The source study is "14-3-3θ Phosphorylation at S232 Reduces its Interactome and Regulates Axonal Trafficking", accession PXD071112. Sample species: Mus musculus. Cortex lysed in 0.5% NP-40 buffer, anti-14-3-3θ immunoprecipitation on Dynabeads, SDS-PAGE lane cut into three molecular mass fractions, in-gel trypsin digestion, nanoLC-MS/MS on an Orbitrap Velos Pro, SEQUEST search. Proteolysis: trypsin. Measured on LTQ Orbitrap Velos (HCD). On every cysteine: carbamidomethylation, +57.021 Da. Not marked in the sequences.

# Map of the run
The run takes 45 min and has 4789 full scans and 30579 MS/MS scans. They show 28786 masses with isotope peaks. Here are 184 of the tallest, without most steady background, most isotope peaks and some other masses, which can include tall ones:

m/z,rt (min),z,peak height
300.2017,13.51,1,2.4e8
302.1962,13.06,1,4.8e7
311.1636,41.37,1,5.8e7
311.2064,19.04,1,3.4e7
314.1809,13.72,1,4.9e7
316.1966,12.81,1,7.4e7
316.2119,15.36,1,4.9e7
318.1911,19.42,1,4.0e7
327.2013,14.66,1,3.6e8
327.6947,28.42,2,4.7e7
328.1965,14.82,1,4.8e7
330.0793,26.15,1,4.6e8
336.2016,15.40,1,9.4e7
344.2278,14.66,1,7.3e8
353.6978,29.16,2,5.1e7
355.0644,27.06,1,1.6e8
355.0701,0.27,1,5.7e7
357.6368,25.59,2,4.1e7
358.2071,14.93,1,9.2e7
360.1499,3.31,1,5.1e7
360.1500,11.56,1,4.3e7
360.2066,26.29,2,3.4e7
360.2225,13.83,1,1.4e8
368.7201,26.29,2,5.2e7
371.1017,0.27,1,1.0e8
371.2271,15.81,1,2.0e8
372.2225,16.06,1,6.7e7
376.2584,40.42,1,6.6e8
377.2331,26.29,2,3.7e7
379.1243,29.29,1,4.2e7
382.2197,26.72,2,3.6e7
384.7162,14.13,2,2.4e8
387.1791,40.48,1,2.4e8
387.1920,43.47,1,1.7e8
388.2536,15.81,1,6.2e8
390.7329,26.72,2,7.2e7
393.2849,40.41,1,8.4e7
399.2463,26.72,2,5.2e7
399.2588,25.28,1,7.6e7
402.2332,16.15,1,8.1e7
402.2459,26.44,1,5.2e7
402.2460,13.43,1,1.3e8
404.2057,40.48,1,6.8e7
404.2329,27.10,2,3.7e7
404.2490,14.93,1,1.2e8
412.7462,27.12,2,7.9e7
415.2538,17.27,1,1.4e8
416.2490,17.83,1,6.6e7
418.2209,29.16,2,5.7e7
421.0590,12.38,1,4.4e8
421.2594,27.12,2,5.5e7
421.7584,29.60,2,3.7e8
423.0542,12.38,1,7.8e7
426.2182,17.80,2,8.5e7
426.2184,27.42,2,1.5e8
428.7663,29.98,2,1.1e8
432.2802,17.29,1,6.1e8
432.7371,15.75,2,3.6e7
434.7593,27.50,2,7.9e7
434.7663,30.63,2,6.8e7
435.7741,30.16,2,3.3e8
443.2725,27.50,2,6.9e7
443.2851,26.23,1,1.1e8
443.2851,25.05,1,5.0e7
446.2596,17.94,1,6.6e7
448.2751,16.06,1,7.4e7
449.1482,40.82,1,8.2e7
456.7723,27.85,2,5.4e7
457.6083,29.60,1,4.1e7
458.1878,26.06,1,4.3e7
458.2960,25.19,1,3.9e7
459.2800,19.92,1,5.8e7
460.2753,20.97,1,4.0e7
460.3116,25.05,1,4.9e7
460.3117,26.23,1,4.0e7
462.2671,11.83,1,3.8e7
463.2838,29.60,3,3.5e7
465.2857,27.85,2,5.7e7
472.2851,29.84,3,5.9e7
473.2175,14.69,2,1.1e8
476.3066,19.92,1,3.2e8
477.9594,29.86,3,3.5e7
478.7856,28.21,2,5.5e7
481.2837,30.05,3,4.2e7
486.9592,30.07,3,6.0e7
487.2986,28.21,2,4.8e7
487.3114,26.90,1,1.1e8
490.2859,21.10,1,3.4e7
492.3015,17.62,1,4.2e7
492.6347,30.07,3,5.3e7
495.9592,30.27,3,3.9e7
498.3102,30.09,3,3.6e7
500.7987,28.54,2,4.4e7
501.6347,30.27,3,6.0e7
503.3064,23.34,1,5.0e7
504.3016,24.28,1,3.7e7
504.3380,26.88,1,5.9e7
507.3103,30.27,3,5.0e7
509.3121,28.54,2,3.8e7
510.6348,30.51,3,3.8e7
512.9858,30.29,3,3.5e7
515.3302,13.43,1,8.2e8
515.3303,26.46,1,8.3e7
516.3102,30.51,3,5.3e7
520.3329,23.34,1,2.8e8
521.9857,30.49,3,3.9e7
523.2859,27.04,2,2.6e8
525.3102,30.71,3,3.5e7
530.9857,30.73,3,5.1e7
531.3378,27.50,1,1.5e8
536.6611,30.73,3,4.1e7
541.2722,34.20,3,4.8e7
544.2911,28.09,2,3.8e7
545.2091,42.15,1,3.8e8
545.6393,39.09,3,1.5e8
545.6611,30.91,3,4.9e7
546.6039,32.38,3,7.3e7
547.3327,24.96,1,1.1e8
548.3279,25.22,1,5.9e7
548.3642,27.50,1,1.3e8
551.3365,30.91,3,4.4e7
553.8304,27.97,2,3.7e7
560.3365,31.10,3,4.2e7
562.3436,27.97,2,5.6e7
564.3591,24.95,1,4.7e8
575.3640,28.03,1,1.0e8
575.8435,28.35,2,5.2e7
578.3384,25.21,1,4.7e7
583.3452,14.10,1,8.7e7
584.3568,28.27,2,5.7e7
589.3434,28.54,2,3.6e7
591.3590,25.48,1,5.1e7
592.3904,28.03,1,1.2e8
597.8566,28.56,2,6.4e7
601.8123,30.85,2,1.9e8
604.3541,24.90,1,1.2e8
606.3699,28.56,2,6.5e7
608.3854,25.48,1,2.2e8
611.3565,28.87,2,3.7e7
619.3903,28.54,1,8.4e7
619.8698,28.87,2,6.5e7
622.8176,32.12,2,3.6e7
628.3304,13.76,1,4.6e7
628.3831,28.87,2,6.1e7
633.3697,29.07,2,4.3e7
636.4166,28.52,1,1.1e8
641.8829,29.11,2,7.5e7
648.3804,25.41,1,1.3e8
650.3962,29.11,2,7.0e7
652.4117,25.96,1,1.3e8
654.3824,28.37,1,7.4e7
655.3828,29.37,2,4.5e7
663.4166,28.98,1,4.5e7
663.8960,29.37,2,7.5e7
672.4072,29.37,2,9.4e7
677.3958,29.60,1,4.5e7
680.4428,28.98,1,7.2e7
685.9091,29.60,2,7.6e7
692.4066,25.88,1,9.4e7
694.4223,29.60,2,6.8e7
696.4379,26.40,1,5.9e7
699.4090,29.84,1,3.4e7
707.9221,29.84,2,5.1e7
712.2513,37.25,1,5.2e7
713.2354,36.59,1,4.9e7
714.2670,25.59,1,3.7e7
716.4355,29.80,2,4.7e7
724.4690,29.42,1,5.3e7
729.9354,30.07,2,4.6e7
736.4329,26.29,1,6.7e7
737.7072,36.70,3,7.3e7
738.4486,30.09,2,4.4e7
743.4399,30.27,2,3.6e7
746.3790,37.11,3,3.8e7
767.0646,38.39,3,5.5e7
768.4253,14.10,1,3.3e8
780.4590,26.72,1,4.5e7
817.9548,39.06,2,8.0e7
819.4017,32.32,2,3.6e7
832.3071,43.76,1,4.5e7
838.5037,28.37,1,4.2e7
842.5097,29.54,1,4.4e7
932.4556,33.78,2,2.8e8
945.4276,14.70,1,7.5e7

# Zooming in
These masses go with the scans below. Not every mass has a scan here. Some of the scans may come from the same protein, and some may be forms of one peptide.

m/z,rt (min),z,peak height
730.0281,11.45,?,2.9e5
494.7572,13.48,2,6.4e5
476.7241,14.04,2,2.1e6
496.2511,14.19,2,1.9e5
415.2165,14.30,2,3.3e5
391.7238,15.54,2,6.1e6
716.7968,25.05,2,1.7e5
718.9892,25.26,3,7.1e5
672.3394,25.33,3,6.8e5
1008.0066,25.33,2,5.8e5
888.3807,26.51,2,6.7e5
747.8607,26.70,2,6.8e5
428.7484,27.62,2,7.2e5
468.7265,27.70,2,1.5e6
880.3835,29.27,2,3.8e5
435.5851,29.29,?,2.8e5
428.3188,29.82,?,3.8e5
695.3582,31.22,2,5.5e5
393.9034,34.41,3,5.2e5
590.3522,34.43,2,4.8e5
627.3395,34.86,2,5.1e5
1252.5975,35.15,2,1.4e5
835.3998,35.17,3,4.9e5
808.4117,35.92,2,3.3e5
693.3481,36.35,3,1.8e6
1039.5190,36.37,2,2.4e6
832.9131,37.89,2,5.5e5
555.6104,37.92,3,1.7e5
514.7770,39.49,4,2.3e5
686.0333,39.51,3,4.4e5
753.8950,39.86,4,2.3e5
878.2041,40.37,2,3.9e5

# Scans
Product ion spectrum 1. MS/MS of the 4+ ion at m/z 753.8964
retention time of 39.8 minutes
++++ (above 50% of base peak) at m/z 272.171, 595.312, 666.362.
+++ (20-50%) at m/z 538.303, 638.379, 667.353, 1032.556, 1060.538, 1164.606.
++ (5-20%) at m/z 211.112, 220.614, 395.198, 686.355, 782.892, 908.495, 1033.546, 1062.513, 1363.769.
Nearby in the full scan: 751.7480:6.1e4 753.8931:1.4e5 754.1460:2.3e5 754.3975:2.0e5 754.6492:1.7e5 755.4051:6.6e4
Top candidate: ARAPAAQPPAEHGPPPPRPAPGPAEPPEPR
Conf.: 60%
Interpreted peaks: 272.171 -> y2, 538.303 -> b6, 595.312 -> y5, 666.362 -> b7, 667.353 -> b14-H2O^2+, 908.495 -> y18^2+, 1032.556 -> b21^2+, 1060.538 -> b11

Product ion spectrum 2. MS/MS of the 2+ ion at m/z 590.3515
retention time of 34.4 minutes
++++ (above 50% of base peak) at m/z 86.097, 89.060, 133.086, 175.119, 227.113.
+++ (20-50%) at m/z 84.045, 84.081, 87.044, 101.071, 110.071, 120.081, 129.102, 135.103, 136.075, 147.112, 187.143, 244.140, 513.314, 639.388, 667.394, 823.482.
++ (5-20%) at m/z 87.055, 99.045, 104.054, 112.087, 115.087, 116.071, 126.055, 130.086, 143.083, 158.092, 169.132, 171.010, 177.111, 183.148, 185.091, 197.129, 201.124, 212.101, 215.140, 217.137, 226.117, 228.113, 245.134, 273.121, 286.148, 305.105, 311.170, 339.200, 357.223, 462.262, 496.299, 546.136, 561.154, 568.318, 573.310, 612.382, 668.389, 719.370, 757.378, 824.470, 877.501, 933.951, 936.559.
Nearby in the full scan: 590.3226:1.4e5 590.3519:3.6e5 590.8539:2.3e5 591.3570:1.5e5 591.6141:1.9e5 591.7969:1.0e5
Top candidate: SRLPNVPLQR
Conf.: 99%
Interpreted peaks: 84.045 -> imm Q-NH3, 86.097 -> imm L/I, 87.055 -> imm N, 101.071 -> imm Q, 112.087 -> imm R-NH3, 158.092 -> y1-NH3, 175.119 -> y1, 227.113 -> b2-NH3, 244.140 -> b2, 286.148 -> y2-NH3, 311.170 -> PNV internal, 339.200 -> PLQ internal, 357.223 -> b3, 513.314 -> y4, 568.318 -> b5, 612.382 -> y5, 639.388 -> a6, 667.394 -> b6, 823.482 -> y7, 936.559 -> y8

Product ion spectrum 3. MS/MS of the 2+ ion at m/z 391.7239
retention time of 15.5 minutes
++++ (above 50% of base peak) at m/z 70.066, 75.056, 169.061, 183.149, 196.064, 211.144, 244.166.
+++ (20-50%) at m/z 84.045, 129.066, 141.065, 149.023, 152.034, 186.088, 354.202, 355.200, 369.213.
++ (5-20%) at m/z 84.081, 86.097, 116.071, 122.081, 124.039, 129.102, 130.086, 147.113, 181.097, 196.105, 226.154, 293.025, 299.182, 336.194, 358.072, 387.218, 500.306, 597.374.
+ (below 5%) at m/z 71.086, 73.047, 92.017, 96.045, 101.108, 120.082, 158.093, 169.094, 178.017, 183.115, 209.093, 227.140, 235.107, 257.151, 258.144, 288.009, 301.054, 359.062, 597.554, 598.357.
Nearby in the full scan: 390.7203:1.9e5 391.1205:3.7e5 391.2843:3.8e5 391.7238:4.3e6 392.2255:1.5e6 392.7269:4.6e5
Top candidate: KPEPSPK
Conf.: 80%
Interpreted peaks: 70.066 -> imm P, 84.045 -> imm E-H2O, 84.081 -> imm K-NH3, 101.108 -> a1, 129.102 -> y1-H2O, 130.086 -> y1-NH3, 147.113 -> y1, 226.154 -> b2, 227.140 -> y2-NH3, 244.166 -> y2, 355.200 -> b3

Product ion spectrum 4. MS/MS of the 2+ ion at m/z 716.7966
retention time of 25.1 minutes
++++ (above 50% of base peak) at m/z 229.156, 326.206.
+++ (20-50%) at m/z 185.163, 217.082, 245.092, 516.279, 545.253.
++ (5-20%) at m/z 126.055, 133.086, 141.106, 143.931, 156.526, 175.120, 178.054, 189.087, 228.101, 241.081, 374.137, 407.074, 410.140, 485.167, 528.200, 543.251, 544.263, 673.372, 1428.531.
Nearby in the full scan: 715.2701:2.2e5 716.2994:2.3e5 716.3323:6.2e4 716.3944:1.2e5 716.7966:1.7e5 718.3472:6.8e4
Top candidate: SEEEPM(ox)EEEPPL as its M+1 isotope
Conf.: 40%
Close rivals: SEEEP(ox)MEEEPPL as its M+1 isotope - 5%
Interpreted peaks under the best match: 189.087 -> a2, 217.082 -> b2, 229.156 -> y2, 326.206 -> y3, 374.137 -> EPM(ox) internal

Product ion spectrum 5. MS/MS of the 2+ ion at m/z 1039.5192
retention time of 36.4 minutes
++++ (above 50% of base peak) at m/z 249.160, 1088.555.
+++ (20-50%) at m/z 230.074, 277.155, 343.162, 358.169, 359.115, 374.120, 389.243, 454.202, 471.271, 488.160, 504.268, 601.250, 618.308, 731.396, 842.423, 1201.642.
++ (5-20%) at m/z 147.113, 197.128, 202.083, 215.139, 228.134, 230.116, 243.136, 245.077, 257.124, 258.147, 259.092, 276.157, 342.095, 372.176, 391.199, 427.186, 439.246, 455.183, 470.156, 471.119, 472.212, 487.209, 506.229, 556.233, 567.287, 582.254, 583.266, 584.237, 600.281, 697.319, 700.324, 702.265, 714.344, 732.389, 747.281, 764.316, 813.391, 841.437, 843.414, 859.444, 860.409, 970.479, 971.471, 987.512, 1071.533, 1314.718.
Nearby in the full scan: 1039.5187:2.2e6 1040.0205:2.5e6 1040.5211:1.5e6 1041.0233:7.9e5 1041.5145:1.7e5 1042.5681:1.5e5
Top candidate: YLNDEELITQQLNDLEK
Conf.: 99%
Interpreted peaks: 147.113 -> y1, 197.128 -> IT-H2O internal, 215.139 -> IT internal, 228.134 -> LN internal, 230.116 -> TQ internal, 243.136 -> EL internal, 245.077 -> DE internal, 249.160 -> a2, 257.124 -> QQ internal, 258.147 -> y2-H2O, 259.092 -> EE internal, 276.157 -> y2, 277.155 -> b2, 343.162 -> LND internal, 372.176 -> EEL internal, 374.120 -> DEE internal, 389.243 -> y3, 391.199 -> b3, 488.160 -> NDEE internal, 504.268 -> y4, 506.229 -> b4, 618.308 -> y5, 731.396 -> y6, 747.281 -> b6-NH3, 764.316 -> b6, 841.437 -> y7-H2O, 842.423 -> y7-NH3, 859.444 -> y7, 970.479 -> y8-NH3, 987.512 -> y8, 1071.533 -> y9-NH3, 1088.555 -> y9, 1201.642 -> y10, 1314.718 -> y11

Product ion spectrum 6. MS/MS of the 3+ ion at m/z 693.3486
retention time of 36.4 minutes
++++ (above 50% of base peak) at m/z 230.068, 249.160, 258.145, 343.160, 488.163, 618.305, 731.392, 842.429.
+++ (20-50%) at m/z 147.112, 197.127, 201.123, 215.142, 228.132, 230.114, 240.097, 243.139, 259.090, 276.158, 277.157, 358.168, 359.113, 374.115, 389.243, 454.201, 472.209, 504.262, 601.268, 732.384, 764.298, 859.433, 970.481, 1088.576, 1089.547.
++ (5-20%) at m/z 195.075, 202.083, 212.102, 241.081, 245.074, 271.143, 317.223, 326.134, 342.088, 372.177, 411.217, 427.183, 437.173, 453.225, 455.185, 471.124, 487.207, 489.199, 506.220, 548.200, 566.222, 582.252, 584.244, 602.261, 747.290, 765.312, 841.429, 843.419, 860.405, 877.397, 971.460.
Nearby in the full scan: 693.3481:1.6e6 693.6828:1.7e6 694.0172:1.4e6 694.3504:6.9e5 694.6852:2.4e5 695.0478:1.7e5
Same neutral mass as scan 5, at another charge and at about the same time. Shared peaks include that scan's b6, y1, y2, y3, y4, y5, y6 and y9.
Top candidate: YLNDEELITQQLNDLEK
Conf.: 99%
Interpreted peaks: 147.112 -> y1, 249.160 -> a2, 258.145 -> y2-H2O, 276.158 -> y2, 277.157 -> b2, 343.160 -> LND internal, 372.177 -> EEL internal, 389.243 -> y3, 488.163 -> NDEE internal, 489.199 -> b4-NH3, 504.262 -> y4, 506.220 -> b4, 618.305 -> y5, 731.392 -> y6, 747.290 -> b6-NH3, 764.298 -> b6, 841.429 -> y7-H2O, 842.429 -> y7-NH3, 877.397 -> b7, 970.481 -> y8-NH3, 1088.576 -> y9

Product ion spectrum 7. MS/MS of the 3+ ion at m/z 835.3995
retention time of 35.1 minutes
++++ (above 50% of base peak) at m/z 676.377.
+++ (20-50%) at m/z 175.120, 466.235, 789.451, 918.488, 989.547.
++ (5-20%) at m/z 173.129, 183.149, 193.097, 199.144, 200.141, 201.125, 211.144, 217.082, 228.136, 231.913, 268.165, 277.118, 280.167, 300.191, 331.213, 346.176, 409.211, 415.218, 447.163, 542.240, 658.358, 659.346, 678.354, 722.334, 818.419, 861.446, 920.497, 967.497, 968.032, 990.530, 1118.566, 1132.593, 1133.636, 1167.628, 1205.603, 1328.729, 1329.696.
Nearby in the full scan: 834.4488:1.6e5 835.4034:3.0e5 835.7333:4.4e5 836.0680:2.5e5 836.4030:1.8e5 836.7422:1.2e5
Top candidate: LSYASAESLETM(ox)SEAELPLGFSR
Conf.: 99%
Interpreted peaks: 173.129 -> a2, 175.120 -> y1, 201.125 -> b2, 217.082 -> ES internal, 268.165 -> PLG internal, 346.176 -> b3-H2O, 409.211 -> y3, 466.235 -> y4, 658.358 -> y6-H2O, 659.346 -> y6-NH3, 676.377 -> y6, 722.334 -> b7, 789.451 -> y7, 918.488 -> y8, 989.547 -> y9, 1118.566 -> y10, 1205.603 -> y11

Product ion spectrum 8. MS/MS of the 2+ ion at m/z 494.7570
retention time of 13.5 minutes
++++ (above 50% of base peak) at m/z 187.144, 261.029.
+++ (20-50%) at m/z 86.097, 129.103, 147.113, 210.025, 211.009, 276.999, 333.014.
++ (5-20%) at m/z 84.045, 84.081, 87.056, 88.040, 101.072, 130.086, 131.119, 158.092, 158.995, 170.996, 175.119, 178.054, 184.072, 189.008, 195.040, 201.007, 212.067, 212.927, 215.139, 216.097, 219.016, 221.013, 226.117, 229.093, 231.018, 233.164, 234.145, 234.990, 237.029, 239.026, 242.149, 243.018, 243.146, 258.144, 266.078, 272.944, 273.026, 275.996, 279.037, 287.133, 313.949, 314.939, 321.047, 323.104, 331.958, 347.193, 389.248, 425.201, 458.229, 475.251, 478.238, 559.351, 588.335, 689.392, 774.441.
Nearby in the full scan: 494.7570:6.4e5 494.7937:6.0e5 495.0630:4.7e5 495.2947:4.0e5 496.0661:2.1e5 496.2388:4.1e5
Top candidate: NNATLQAEK
Conf.: 99%
Interpreted peaks: 84.045 -> imm E-H2O, 84.081 -> imm K-NH3, 86.097 -> imm L/I, 87.056 -> a1, 101.072 -> imm Q, 129.103 -> y1-H2O, 130.086 -> y1-NH3, 147.113 -> y1, 212.067 -> b2-NH3, 229.093 -> b2, 258.144 -> y2-H2O, 347.193 -> y3, 475.251 -> y4, 588.335 -> y5

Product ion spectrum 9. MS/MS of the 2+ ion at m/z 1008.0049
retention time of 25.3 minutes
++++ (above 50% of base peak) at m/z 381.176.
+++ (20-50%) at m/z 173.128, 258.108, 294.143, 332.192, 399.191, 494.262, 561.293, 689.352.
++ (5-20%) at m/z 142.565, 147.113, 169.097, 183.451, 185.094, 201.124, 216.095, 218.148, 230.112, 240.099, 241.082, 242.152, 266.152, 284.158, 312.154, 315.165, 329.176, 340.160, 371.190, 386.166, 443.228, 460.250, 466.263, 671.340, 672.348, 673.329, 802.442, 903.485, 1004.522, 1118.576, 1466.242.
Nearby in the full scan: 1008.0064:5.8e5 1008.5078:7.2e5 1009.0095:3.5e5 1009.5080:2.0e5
Top candidate: (pyro)-QTVSLQEQNTTLQTQNAK
Conf.: 99%
Interpreted peaks: 147.113 -> y1, 185.094 -> a2, 201.124 -> y2-NH3, 216.095 -> NT internal, 218.148 -> y2, 230.112 -> QT internal, 240.099 -> QE-H2O internal, 258.108 -> QE internal, 284.158 -> a3, 294.143 -> b3-H2O, 312.154 -> b3, 315.165 -> y3-NH3, 332.192 -> y3, 371.190 -> a4, 381.176 -> b4-H2O, 386.166 -> QEQ internal, 399.191 -> b4, 443.228 -> y4-NH3, 460.250 -> y4, 494.262 -> b5-H2O, 561.293 -> y5, 671.340 -> y6-H2O, 689.352 -> y6, 802.442 -> y7, 903.485 -> y8, 1004.522 -> y9, 1118.576 -> y10

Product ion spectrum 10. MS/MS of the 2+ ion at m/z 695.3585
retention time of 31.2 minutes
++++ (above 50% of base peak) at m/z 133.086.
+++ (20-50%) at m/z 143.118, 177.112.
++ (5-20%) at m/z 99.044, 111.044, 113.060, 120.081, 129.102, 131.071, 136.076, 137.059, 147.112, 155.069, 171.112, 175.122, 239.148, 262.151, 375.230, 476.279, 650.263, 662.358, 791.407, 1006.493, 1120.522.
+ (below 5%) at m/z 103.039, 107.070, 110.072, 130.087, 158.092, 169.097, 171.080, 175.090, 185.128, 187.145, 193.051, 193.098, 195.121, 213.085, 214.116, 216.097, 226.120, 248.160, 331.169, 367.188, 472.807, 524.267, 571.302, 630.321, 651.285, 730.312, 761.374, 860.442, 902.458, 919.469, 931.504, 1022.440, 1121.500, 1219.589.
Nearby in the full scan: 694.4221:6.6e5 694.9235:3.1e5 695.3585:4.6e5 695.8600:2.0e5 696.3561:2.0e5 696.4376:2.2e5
Top candidate: AVVNSQEWTLSR
Conf.: 99%
Interpreted peaks: 143.118 -> a2, 158.092 -> y1-NH3, 171.112 -> b2, 175.122 -> y1, 262.151 -> y2, 375.230 -> y3, 476.279 -> y4, 662.358 -> y5, 791.407 -> y6, 919.469 -> y7, 1006.493 -> y8, 1120.522 -> y9, 1219.589 -> y10

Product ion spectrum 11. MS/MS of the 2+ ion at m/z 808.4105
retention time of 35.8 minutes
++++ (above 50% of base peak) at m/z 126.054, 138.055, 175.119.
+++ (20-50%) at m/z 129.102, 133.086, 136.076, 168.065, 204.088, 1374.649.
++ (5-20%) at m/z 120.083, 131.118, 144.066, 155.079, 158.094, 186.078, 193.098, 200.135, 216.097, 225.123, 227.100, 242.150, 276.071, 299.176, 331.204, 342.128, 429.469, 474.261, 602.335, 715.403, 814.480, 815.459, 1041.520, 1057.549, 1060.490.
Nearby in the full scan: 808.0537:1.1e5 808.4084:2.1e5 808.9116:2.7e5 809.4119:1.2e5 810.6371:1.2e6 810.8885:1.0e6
Top candidate: LQGMEQDVLQAIDR
Conf.: 99%
Interpreted peaks: 158.094 -> y1-NH3, 175.119 -> y1, 225.123 -> b2-NH3, 242.150 -> b2, 299.176 -> b3, 474.261 -> y4, 602.335 -> y5, 715.403 -> y6, 814.480 -> y7, 1057.549 -> y9, 1374.649 -> y12

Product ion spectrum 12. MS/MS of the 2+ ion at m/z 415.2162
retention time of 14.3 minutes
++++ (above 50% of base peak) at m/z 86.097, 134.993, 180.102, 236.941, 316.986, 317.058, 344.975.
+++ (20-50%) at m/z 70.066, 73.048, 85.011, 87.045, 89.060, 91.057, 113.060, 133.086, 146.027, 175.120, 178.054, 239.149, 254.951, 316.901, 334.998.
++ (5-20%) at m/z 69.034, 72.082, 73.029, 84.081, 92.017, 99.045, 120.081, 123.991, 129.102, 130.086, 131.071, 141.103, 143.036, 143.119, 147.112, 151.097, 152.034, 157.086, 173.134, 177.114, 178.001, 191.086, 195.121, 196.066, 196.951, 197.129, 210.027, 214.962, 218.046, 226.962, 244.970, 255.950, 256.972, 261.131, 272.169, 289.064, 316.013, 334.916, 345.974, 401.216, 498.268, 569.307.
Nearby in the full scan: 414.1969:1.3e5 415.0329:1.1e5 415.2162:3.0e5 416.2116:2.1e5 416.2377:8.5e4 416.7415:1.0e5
Top candidate: IM(ox)APPER
Conf.: 95%
Interpreted peaks: 70.066 -> imm P, 86.097 -> imm L/I, 175.120 -> y1, 197.129 -> b2-CH4SO, 261.131 -> b2, 401.216 -> y3, 498.268 -> y4, 569.307 -> y5

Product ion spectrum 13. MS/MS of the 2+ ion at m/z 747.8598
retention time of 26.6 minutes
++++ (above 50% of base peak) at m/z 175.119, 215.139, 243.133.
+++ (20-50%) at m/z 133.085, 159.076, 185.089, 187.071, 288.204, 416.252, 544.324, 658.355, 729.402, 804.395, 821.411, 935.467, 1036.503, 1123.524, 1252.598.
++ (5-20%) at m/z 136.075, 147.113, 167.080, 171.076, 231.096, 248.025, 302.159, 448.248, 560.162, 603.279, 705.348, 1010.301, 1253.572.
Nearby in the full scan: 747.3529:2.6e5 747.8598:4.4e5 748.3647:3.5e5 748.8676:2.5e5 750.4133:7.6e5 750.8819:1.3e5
Top candidate: LEESTNYNQQLR
Conf.: 99%
Interpreted peaks: 136.075 -> imm Y, 175.119 -> y1, 215.139 -> a2, 243.133 -> b2, 288.204 -> y2, 544.324 -> y4, 658.355 -> y5, 804.395 -> y6-NH3, 821.411 -> y6, 935.467 -> y7, 1036.503 -> y8, 1252.598 -> y10

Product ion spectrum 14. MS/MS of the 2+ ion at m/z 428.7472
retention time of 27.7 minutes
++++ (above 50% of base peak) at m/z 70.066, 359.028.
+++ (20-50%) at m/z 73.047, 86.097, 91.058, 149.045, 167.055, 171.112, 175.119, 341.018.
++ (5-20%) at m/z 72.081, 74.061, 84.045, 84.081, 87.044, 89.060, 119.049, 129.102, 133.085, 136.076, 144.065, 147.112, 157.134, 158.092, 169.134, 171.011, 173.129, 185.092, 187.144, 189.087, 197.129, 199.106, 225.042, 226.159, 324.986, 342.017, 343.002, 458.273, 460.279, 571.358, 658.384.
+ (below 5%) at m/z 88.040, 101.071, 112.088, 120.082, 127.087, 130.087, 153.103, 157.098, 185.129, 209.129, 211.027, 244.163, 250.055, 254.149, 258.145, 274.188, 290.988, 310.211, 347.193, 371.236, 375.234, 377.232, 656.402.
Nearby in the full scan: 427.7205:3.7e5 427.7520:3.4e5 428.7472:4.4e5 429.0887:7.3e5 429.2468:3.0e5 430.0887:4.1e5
Top candidate: TPSISPVR
Conf.: 99%
Interpreted peaks: 70.066 -> imm P, 72.081 -> imm V, 74.061 -> a1, 86.097 -> imm L/I, 112.088 -> imm R-NH3, 158.092 -> y1-NH3, 171.112 -> a2, 175.119 -> y1, 199.106 -> b2, 258.145 -> a3, 274.188 -> y2, 371.236 -> y3, 458.273 -> y4, 571.358 -> y5, 658.384 -> y6

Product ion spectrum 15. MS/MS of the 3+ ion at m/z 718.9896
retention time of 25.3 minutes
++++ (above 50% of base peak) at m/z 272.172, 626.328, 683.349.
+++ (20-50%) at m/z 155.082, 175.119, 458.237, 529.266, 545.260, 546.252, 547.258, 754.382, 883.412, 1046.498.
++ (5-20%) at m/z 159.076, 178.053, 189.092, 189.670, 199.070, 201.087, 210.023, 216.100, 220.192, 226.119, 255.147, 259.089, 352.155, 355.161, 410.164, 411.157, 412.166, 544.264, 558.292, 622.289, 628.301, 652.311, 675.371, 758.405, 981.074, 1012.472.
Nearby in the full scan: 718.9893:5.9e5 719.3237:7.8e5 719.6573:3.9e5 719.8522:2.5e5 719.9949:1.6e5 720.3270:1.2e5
Top candidate: GAASGPSAAEEAGSEEAGPAGEPR
Conf.: 90%
Interpreted peaks: 155.082 -> GP internal, 159.076 -> AS internal, 175.119 -> y1, 201.087 -> AE internal, 216.100 -> ASG internal, 226.119 -> AGP internal, 255.147 -> y2-NH3, 272.172 -> y2, 355.161 -> EAGP internal, 458.237 -> y4, 626.328 -> y6, 652.311 -> b9-H2O, 683.349 -> y7, 754.382 -> y8, 1012.472 -> y10

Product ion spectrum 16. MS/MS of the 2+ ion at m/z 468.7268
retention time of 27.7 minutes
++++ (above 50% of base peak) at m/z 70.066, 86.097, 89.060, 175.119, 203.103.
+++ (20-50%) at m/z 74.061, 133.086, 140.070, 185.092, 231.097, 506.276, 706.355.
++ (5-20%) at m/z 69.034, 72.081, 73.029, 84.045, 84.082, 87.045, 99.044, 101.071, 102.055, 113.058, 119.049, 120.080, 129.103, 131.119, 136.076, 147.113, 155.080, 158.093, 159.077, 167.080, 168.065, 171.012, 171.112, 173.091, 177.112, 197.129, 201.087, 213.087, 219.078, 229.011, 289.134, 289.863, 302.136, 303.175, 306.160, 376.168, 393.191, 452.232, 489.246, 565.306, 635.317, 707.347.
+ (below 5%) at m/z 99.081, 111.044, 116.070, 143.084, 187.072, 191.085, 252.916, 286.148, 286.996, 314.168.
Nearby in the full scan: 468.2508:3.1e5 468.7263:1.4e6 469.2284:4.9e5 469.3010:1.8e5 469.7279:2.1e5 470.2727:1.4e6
Top candidate: TEAELSMR
Conf.: 99%
Interpreted peaks: 74.061 -> a1, 84.045 -> imm E-H2O, 86.097 -> imm L/I, 102.055 -> imm E, 158.093 -> y1-NH3, 173.091 -> EA-CO internal, 175.119 -> y1, 191.085 -> SM-CO internal, 201.087 -> EA internal, 203.103 -> a2, 213.087 -> b2-H2O, 219.078 -> SM internal, 231.097 -> b2, 289.134 -> y2-NH3, 302.136 -> b3, 306.160 -> y2, 314.168 -> AEL internal, 376.168 -> y3-NH3, 393.191 -> y3, 489.246 -> y4-NH3, 506.276 -> y4, 635.317 -> y5, 706.355 -> y6

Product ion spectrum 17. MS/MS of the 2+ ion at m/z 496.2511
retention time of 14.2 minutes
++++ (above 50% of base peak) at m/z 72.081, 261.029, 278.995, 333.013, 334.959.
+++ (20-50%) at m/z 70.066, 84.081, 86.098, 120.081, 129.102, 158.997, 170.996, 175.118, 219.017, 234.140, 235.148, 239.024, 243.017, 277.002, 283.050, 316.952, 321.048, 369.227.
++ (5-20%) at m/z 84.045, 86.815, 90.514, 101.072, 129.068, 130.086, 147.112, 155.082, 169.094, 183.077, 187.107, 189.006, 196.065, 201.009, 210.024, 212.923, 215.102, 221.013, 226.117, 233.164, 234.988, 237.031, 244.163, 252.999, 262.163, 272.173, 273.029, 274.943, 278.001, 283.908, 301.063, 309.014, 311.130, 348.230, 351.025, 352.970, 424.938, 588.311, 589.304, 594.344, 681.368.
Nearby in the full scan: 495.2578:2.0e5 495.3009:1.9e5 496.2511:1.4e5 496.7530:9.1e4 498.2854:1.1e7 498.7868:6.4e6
Top candidate: (pyro)-QAQSPQPPR
Conf.: 90%
Interpreted peaks: 70.066 -> imm P, 84.045 -> a1, 101.072 -> imm Q, 155.082 -> a2, 175.118 -> y1, 183.077 -> b2, 272.173 -> y2, 311.130 -> b3, 369.227 -> y3, 594.344 -> y5, 681.368 -> y6

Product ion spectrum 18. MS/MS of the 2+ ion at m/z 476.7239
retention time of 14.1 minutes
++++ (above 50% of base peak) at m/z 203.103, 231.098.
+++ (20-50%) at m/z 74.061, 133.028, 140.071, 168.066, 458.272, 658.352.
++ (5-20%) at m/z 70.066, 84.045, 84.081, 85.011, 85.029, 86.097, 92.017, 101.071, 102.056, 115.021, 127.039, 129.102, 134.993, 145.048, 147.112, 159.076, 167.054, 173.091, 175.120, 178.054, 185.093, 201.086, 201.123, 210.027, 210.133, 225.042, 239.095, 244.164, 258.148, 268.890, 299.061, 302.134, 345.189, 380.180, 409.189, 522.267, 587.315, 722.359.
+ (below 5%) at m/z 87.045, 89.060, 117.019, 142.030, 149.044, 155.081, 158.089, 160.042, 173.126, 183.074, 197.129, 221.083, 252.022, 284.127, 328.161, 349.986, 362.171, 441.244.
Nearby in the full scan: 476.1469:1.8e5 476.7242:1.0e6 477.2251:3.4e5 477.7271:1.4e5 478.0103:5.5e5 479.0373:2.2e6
Relative to scan 16, the neutral mass is about 15.99 Da heavier. Shared peaks include scan 16's b2, b3 and y1. Shifted by that mass: scan 16's y3 to 409.189, y4 to 522.267, y6 to 722.359.
Top candidate: TEAELSM(ox)R
Conf.: 98%
Interpreted peaks: 74.061 -> a1, 84.045 -> imm E-H2O, 86.097 -> imm L/I, 102.056 -> imm E, 175.120 -> y1, 203.103 -> a2, 231.098 -> b2, 284.127 -> b3-H2O, 302.134 -> b3, 345.189 -> y3-CH4SO, 409.189 -> y3, 458.272 -> y4-CH4SO, 522.267 -> y4, 587.315 -> y5-CH4SO, 658.352 -> y6-CH4SO, 722.359 -> y6

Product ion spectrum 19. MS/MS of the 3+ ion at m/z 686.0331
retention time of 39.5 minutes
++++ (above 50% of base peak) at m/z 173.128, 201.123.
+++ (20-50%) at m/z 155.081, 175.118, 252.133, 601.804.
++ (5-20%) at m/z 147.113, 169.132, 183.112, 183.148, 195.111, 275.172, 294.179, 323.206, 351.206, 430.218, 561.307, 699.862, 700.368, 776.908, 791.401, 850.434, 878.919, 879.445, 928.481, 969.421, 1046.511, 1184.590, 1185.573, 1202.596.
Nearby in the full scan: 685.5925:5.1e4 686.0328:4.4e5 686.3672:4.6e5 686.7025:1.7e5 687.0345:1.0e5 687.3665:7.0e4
Top candidate: SLVGFGPPVPAKDTETRER
Conf.: 90%
Interpreted peaks: 155.081 -> GP internal, 173.128 -> a2, 175.118 -> y1, 183.112 -> b2-H2O, 195.111 -> PP internal, 201.123 -> b2, 252.133 -> GPP internal, 294.179 -> PPV internal, 561.307 -> b6, 601.804 -> y10^2+, 699.862 -> y12^2+, 700.368 -> y12^2+ isotope, 776.908 -> y14^2+, 791.401 -> y6, 850.434 -> y15^2+, 928.481 -> y17^2+, 1184.590 -> y10-H2O, 1185.573 -> y10-NH3, 1202.596 -> y10

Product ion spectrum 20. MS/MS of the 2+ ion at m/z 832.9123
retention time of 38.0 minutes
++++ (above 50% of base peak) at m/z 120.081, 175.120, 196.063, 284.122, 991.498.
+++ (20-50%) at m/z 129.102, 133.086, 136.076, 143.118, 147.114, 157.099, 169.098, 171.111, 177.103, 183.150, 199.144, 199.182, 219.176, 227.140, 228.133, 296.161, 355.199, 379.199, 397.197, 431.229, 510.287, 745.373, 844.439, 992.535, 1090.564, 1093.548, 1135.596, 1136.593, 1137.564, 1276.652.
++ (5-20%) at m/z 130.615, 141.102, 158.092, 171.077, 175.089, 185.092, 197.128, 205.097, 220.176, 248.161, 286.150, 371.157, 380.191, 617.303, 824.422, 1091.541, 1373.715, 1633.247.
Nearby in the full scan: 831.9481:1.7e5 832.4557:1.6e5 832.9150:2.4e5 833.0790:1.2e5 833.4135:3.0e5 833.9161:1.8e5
Top candidate: GFSPADVFVQWQQR
Conf.: 99%
Interpreted peaks: 120.081 -> imm F, 158.092 -> y1-NH3, 175.120 -> y1, 177.103 -> a2, 205.097 -> b2, 284.122 -> PAD internal, 286.150 -> y2-NH3, 371.157 -> SPAD internal, 431.229 -> y3, 617.303 -> y4, 745.373 -> y5, 844.439 -> y6, 991.498 -> y7, 1090.564 -> y8, 1276.652 -> y10, 1373.715 -> y11

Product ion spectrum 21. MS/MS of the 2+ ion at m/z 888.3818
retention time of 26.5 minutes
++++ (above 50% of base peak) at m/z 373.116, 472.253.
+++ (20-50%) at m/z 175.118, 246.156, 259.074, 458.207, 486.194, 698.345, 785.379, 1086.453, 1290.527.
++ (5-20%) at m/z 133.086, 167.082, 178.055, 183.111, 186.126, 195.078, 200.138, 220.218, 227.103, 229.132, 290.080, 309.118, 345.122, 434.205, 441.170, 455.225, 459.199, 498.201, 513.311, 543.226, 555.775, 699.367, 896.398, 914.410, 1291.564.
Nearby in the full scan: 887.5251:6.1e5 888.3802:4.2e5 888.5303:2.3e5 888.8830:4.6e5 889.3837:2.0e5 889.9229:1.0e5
Top candidate: (pyro)-QM(ox)NLGFGDESPEPEAR
Conf.: 99%
Interpreted peaks: 175.118 -> y1, 227.103 -> PE internal, 229.132 -> y2-NH3, 246.156 -> y2, 259.074 -> b2, 309.118 -> b3-CH4SO, 345.122 -> a3, 373.116 -> b3, 455.225 -> y4-NH3, 458.207 -> a4, 472.253 -> y4, 486.194 -> b4, 543.226 -> b5, 698.345 -> y6, 785.379 -> y7, 896.398 -> y8-H2O, 914.410 -> y8, 1086.453 -> y10

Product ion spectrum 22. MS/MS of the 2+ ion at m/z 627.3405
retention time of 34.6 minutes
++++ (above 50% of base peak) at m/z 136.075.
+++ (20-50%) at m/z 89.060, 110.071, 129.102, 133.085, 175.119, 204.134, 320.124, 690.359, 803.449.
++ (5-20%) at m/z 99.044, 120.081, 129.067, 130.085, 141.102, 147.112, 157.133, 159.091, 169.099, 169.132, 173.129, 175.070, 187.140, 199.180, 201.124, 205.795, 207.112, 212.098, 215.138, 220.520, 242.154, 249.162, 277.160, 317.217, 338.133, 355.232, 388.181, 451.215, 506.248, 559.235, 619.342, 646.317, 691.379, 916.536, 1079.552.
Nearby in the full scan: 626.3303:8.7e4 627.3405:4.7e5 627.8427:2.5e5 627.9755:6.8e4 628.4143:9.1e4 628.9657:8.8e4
Top candidate: SSYLLAITTER
Conf.: 99%
Interpreted peaks: 136.075 -> imm Y, 175.070 -> b2, 175.119 -> y1, 320.124 -> b3-H2O, 338.133 -> b3, 388.181 -> y3-NH3, 451.215 -> b4, 506.248 -> y4, 619.342 -> y5, 690.359 -> y6, 803.449 -> y7, 916.536 -> y8, 1079.552 -> b10

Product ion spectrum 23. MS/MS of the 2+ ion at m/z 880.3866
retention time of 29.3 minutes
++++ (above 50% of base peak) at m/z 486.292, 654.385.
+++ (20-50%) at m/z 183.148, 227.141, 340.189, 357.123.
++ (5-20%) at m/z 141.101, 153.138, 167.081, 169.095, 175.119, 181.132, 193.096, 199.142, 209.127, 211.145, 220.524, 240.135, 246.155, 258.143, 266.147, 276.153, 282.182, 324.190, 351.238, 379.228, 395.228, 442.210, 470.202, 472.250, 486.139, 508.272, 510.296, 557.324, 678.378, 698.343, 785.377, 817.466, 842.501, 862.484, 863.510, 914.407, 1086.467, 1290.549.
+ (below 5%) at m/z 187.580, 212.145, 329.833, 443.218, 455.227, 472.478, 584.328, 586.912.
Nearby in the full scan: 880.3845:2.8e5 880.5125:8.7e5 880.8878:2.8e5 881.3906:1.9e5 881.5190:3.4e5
Against scan 21, this peptide measures about 15.99 Da lighter. Recurring here: scan 21's y1, y2, y4, y6, y7, y8 and y10. Moved by the same mass: that scan's b3 to 357.123, b4 to 470.202.
Top candidate: (pyro)-QMNLGFGDESPEPEAR
Conf.: 99%
Interpreted peaks: 175.119 -> y1, 246.155 -> y2, 357.123 -> b3, 442.210 -> a4, 455.227 -> y4-NH3, 470.202 -> b4, 472.250 -> y4, 698.343 -> y6, 785.377 -> y7, 914.407 -> y8, 1086.467 -> y10, 1290.549 -> y12

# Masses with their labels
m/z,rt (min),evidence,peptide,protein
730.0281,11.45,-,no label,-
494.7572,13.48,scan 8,NNATLQAEK,Ccdc88a
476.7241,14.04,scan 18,TEAELSM(ox)R,a variant or close relative of Srcin1
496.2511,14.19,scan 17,(pyro)-QAQSPQPPR,Syn3
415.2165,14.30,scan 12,IM(ox)APPER,Cracdl
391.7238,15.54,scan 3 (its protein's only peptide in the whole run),KPEPSPK (uncertain),"Cdhr5, if the peptide is right (rests on one peptide)"
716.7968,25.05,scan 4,SEEEPM(ox)EEEPPL as its M+1 isotope (only a guess),"Hdac4, if the peptide is right"
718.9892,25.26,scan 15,GAASGPSAAEEAGSEEAGPAGEPR,Hcn2
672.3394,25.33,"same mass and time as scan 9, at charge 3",(pyro)-QTVSLQEQNTTLQTQNAK,Ccdc88a
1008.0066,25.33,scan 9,(pyro)-QTVSLQEQNTTLQTQNAK,Ccdc88a
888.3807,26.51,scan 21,(pyro)-QM(ox)NLGFGDESPEPEAR,Arhgap23
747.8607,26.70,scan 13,LEESTNYNQQLR,Ccdc88a
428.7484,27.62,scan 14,TPSISPVR,Ctnnd2
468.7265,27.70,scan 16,TEAELSMR,a variant or close relative of Srcin1
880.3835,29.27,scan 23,(pyro)-QMNLGFGDESPEPEAR,Arhgap23
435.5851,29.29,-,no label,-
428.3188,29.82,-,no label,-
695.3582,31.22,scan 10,AVVNSQEWTLSR,Agap2
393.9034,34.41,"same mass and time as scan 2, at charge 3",SRLPNVPLQR,Rims1
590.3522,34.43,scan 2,SRLPNVPLQR,Rims1
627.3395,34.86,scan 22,SSYLLAITTER,Arhgap23
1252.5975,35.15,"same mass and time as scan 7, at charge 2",LSYASAESLETM(ox)SEAELPLGFSR,Srcin1
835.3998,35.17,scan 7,LSYASAESLETM(ox)SEAELPLGFSR,Srcin1
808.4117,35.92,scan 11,LQGMEQDVLQAIDR,Nckipsd
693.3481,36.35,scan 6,YLNDEELITQQLNDLEK,Srcin1
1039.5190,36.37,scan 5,YLNDEELITQQLNDLEK,Srcin1
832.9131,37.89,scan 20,GFSPADVFVQWQQR,-
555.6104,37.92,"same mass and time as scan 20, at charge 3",GFSPADVFVQWQQR,-
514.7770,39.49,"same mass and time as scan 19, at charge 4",SLVGFGPPVPAKDTETRER,Srcin1
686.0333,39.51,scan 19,SLVGFGPPVPAKDTETRER,Srcin1
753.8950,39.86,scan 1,ARAPAAQPPAEHGPPPPRPAPGPAEPPEPR (uncertain),"Rims1, if the peptide is right"
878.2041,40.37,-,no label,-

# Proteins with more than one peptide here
- Scans 5, 6, 7, 16, 18 and 19: 4 peptides of SRC kinase signaling inhibitor 1 (Srcin1, Q9QWI6) or of its close relatives.
- Scans 8, 9 and 13: 3 peptides of Girdin (Ccdc88a, Q5SNZ0). These scans cover residues 983-994, 1054-1062 and 1089-1106 of its 1873 residues.
- Scans 21, 22 and 23: 2 peptides of Rho GTPase-activating protein 23 (Arhgap23, Q69ZH9). These scans cover residues 506-521 and 606-616 of its 1483 residues.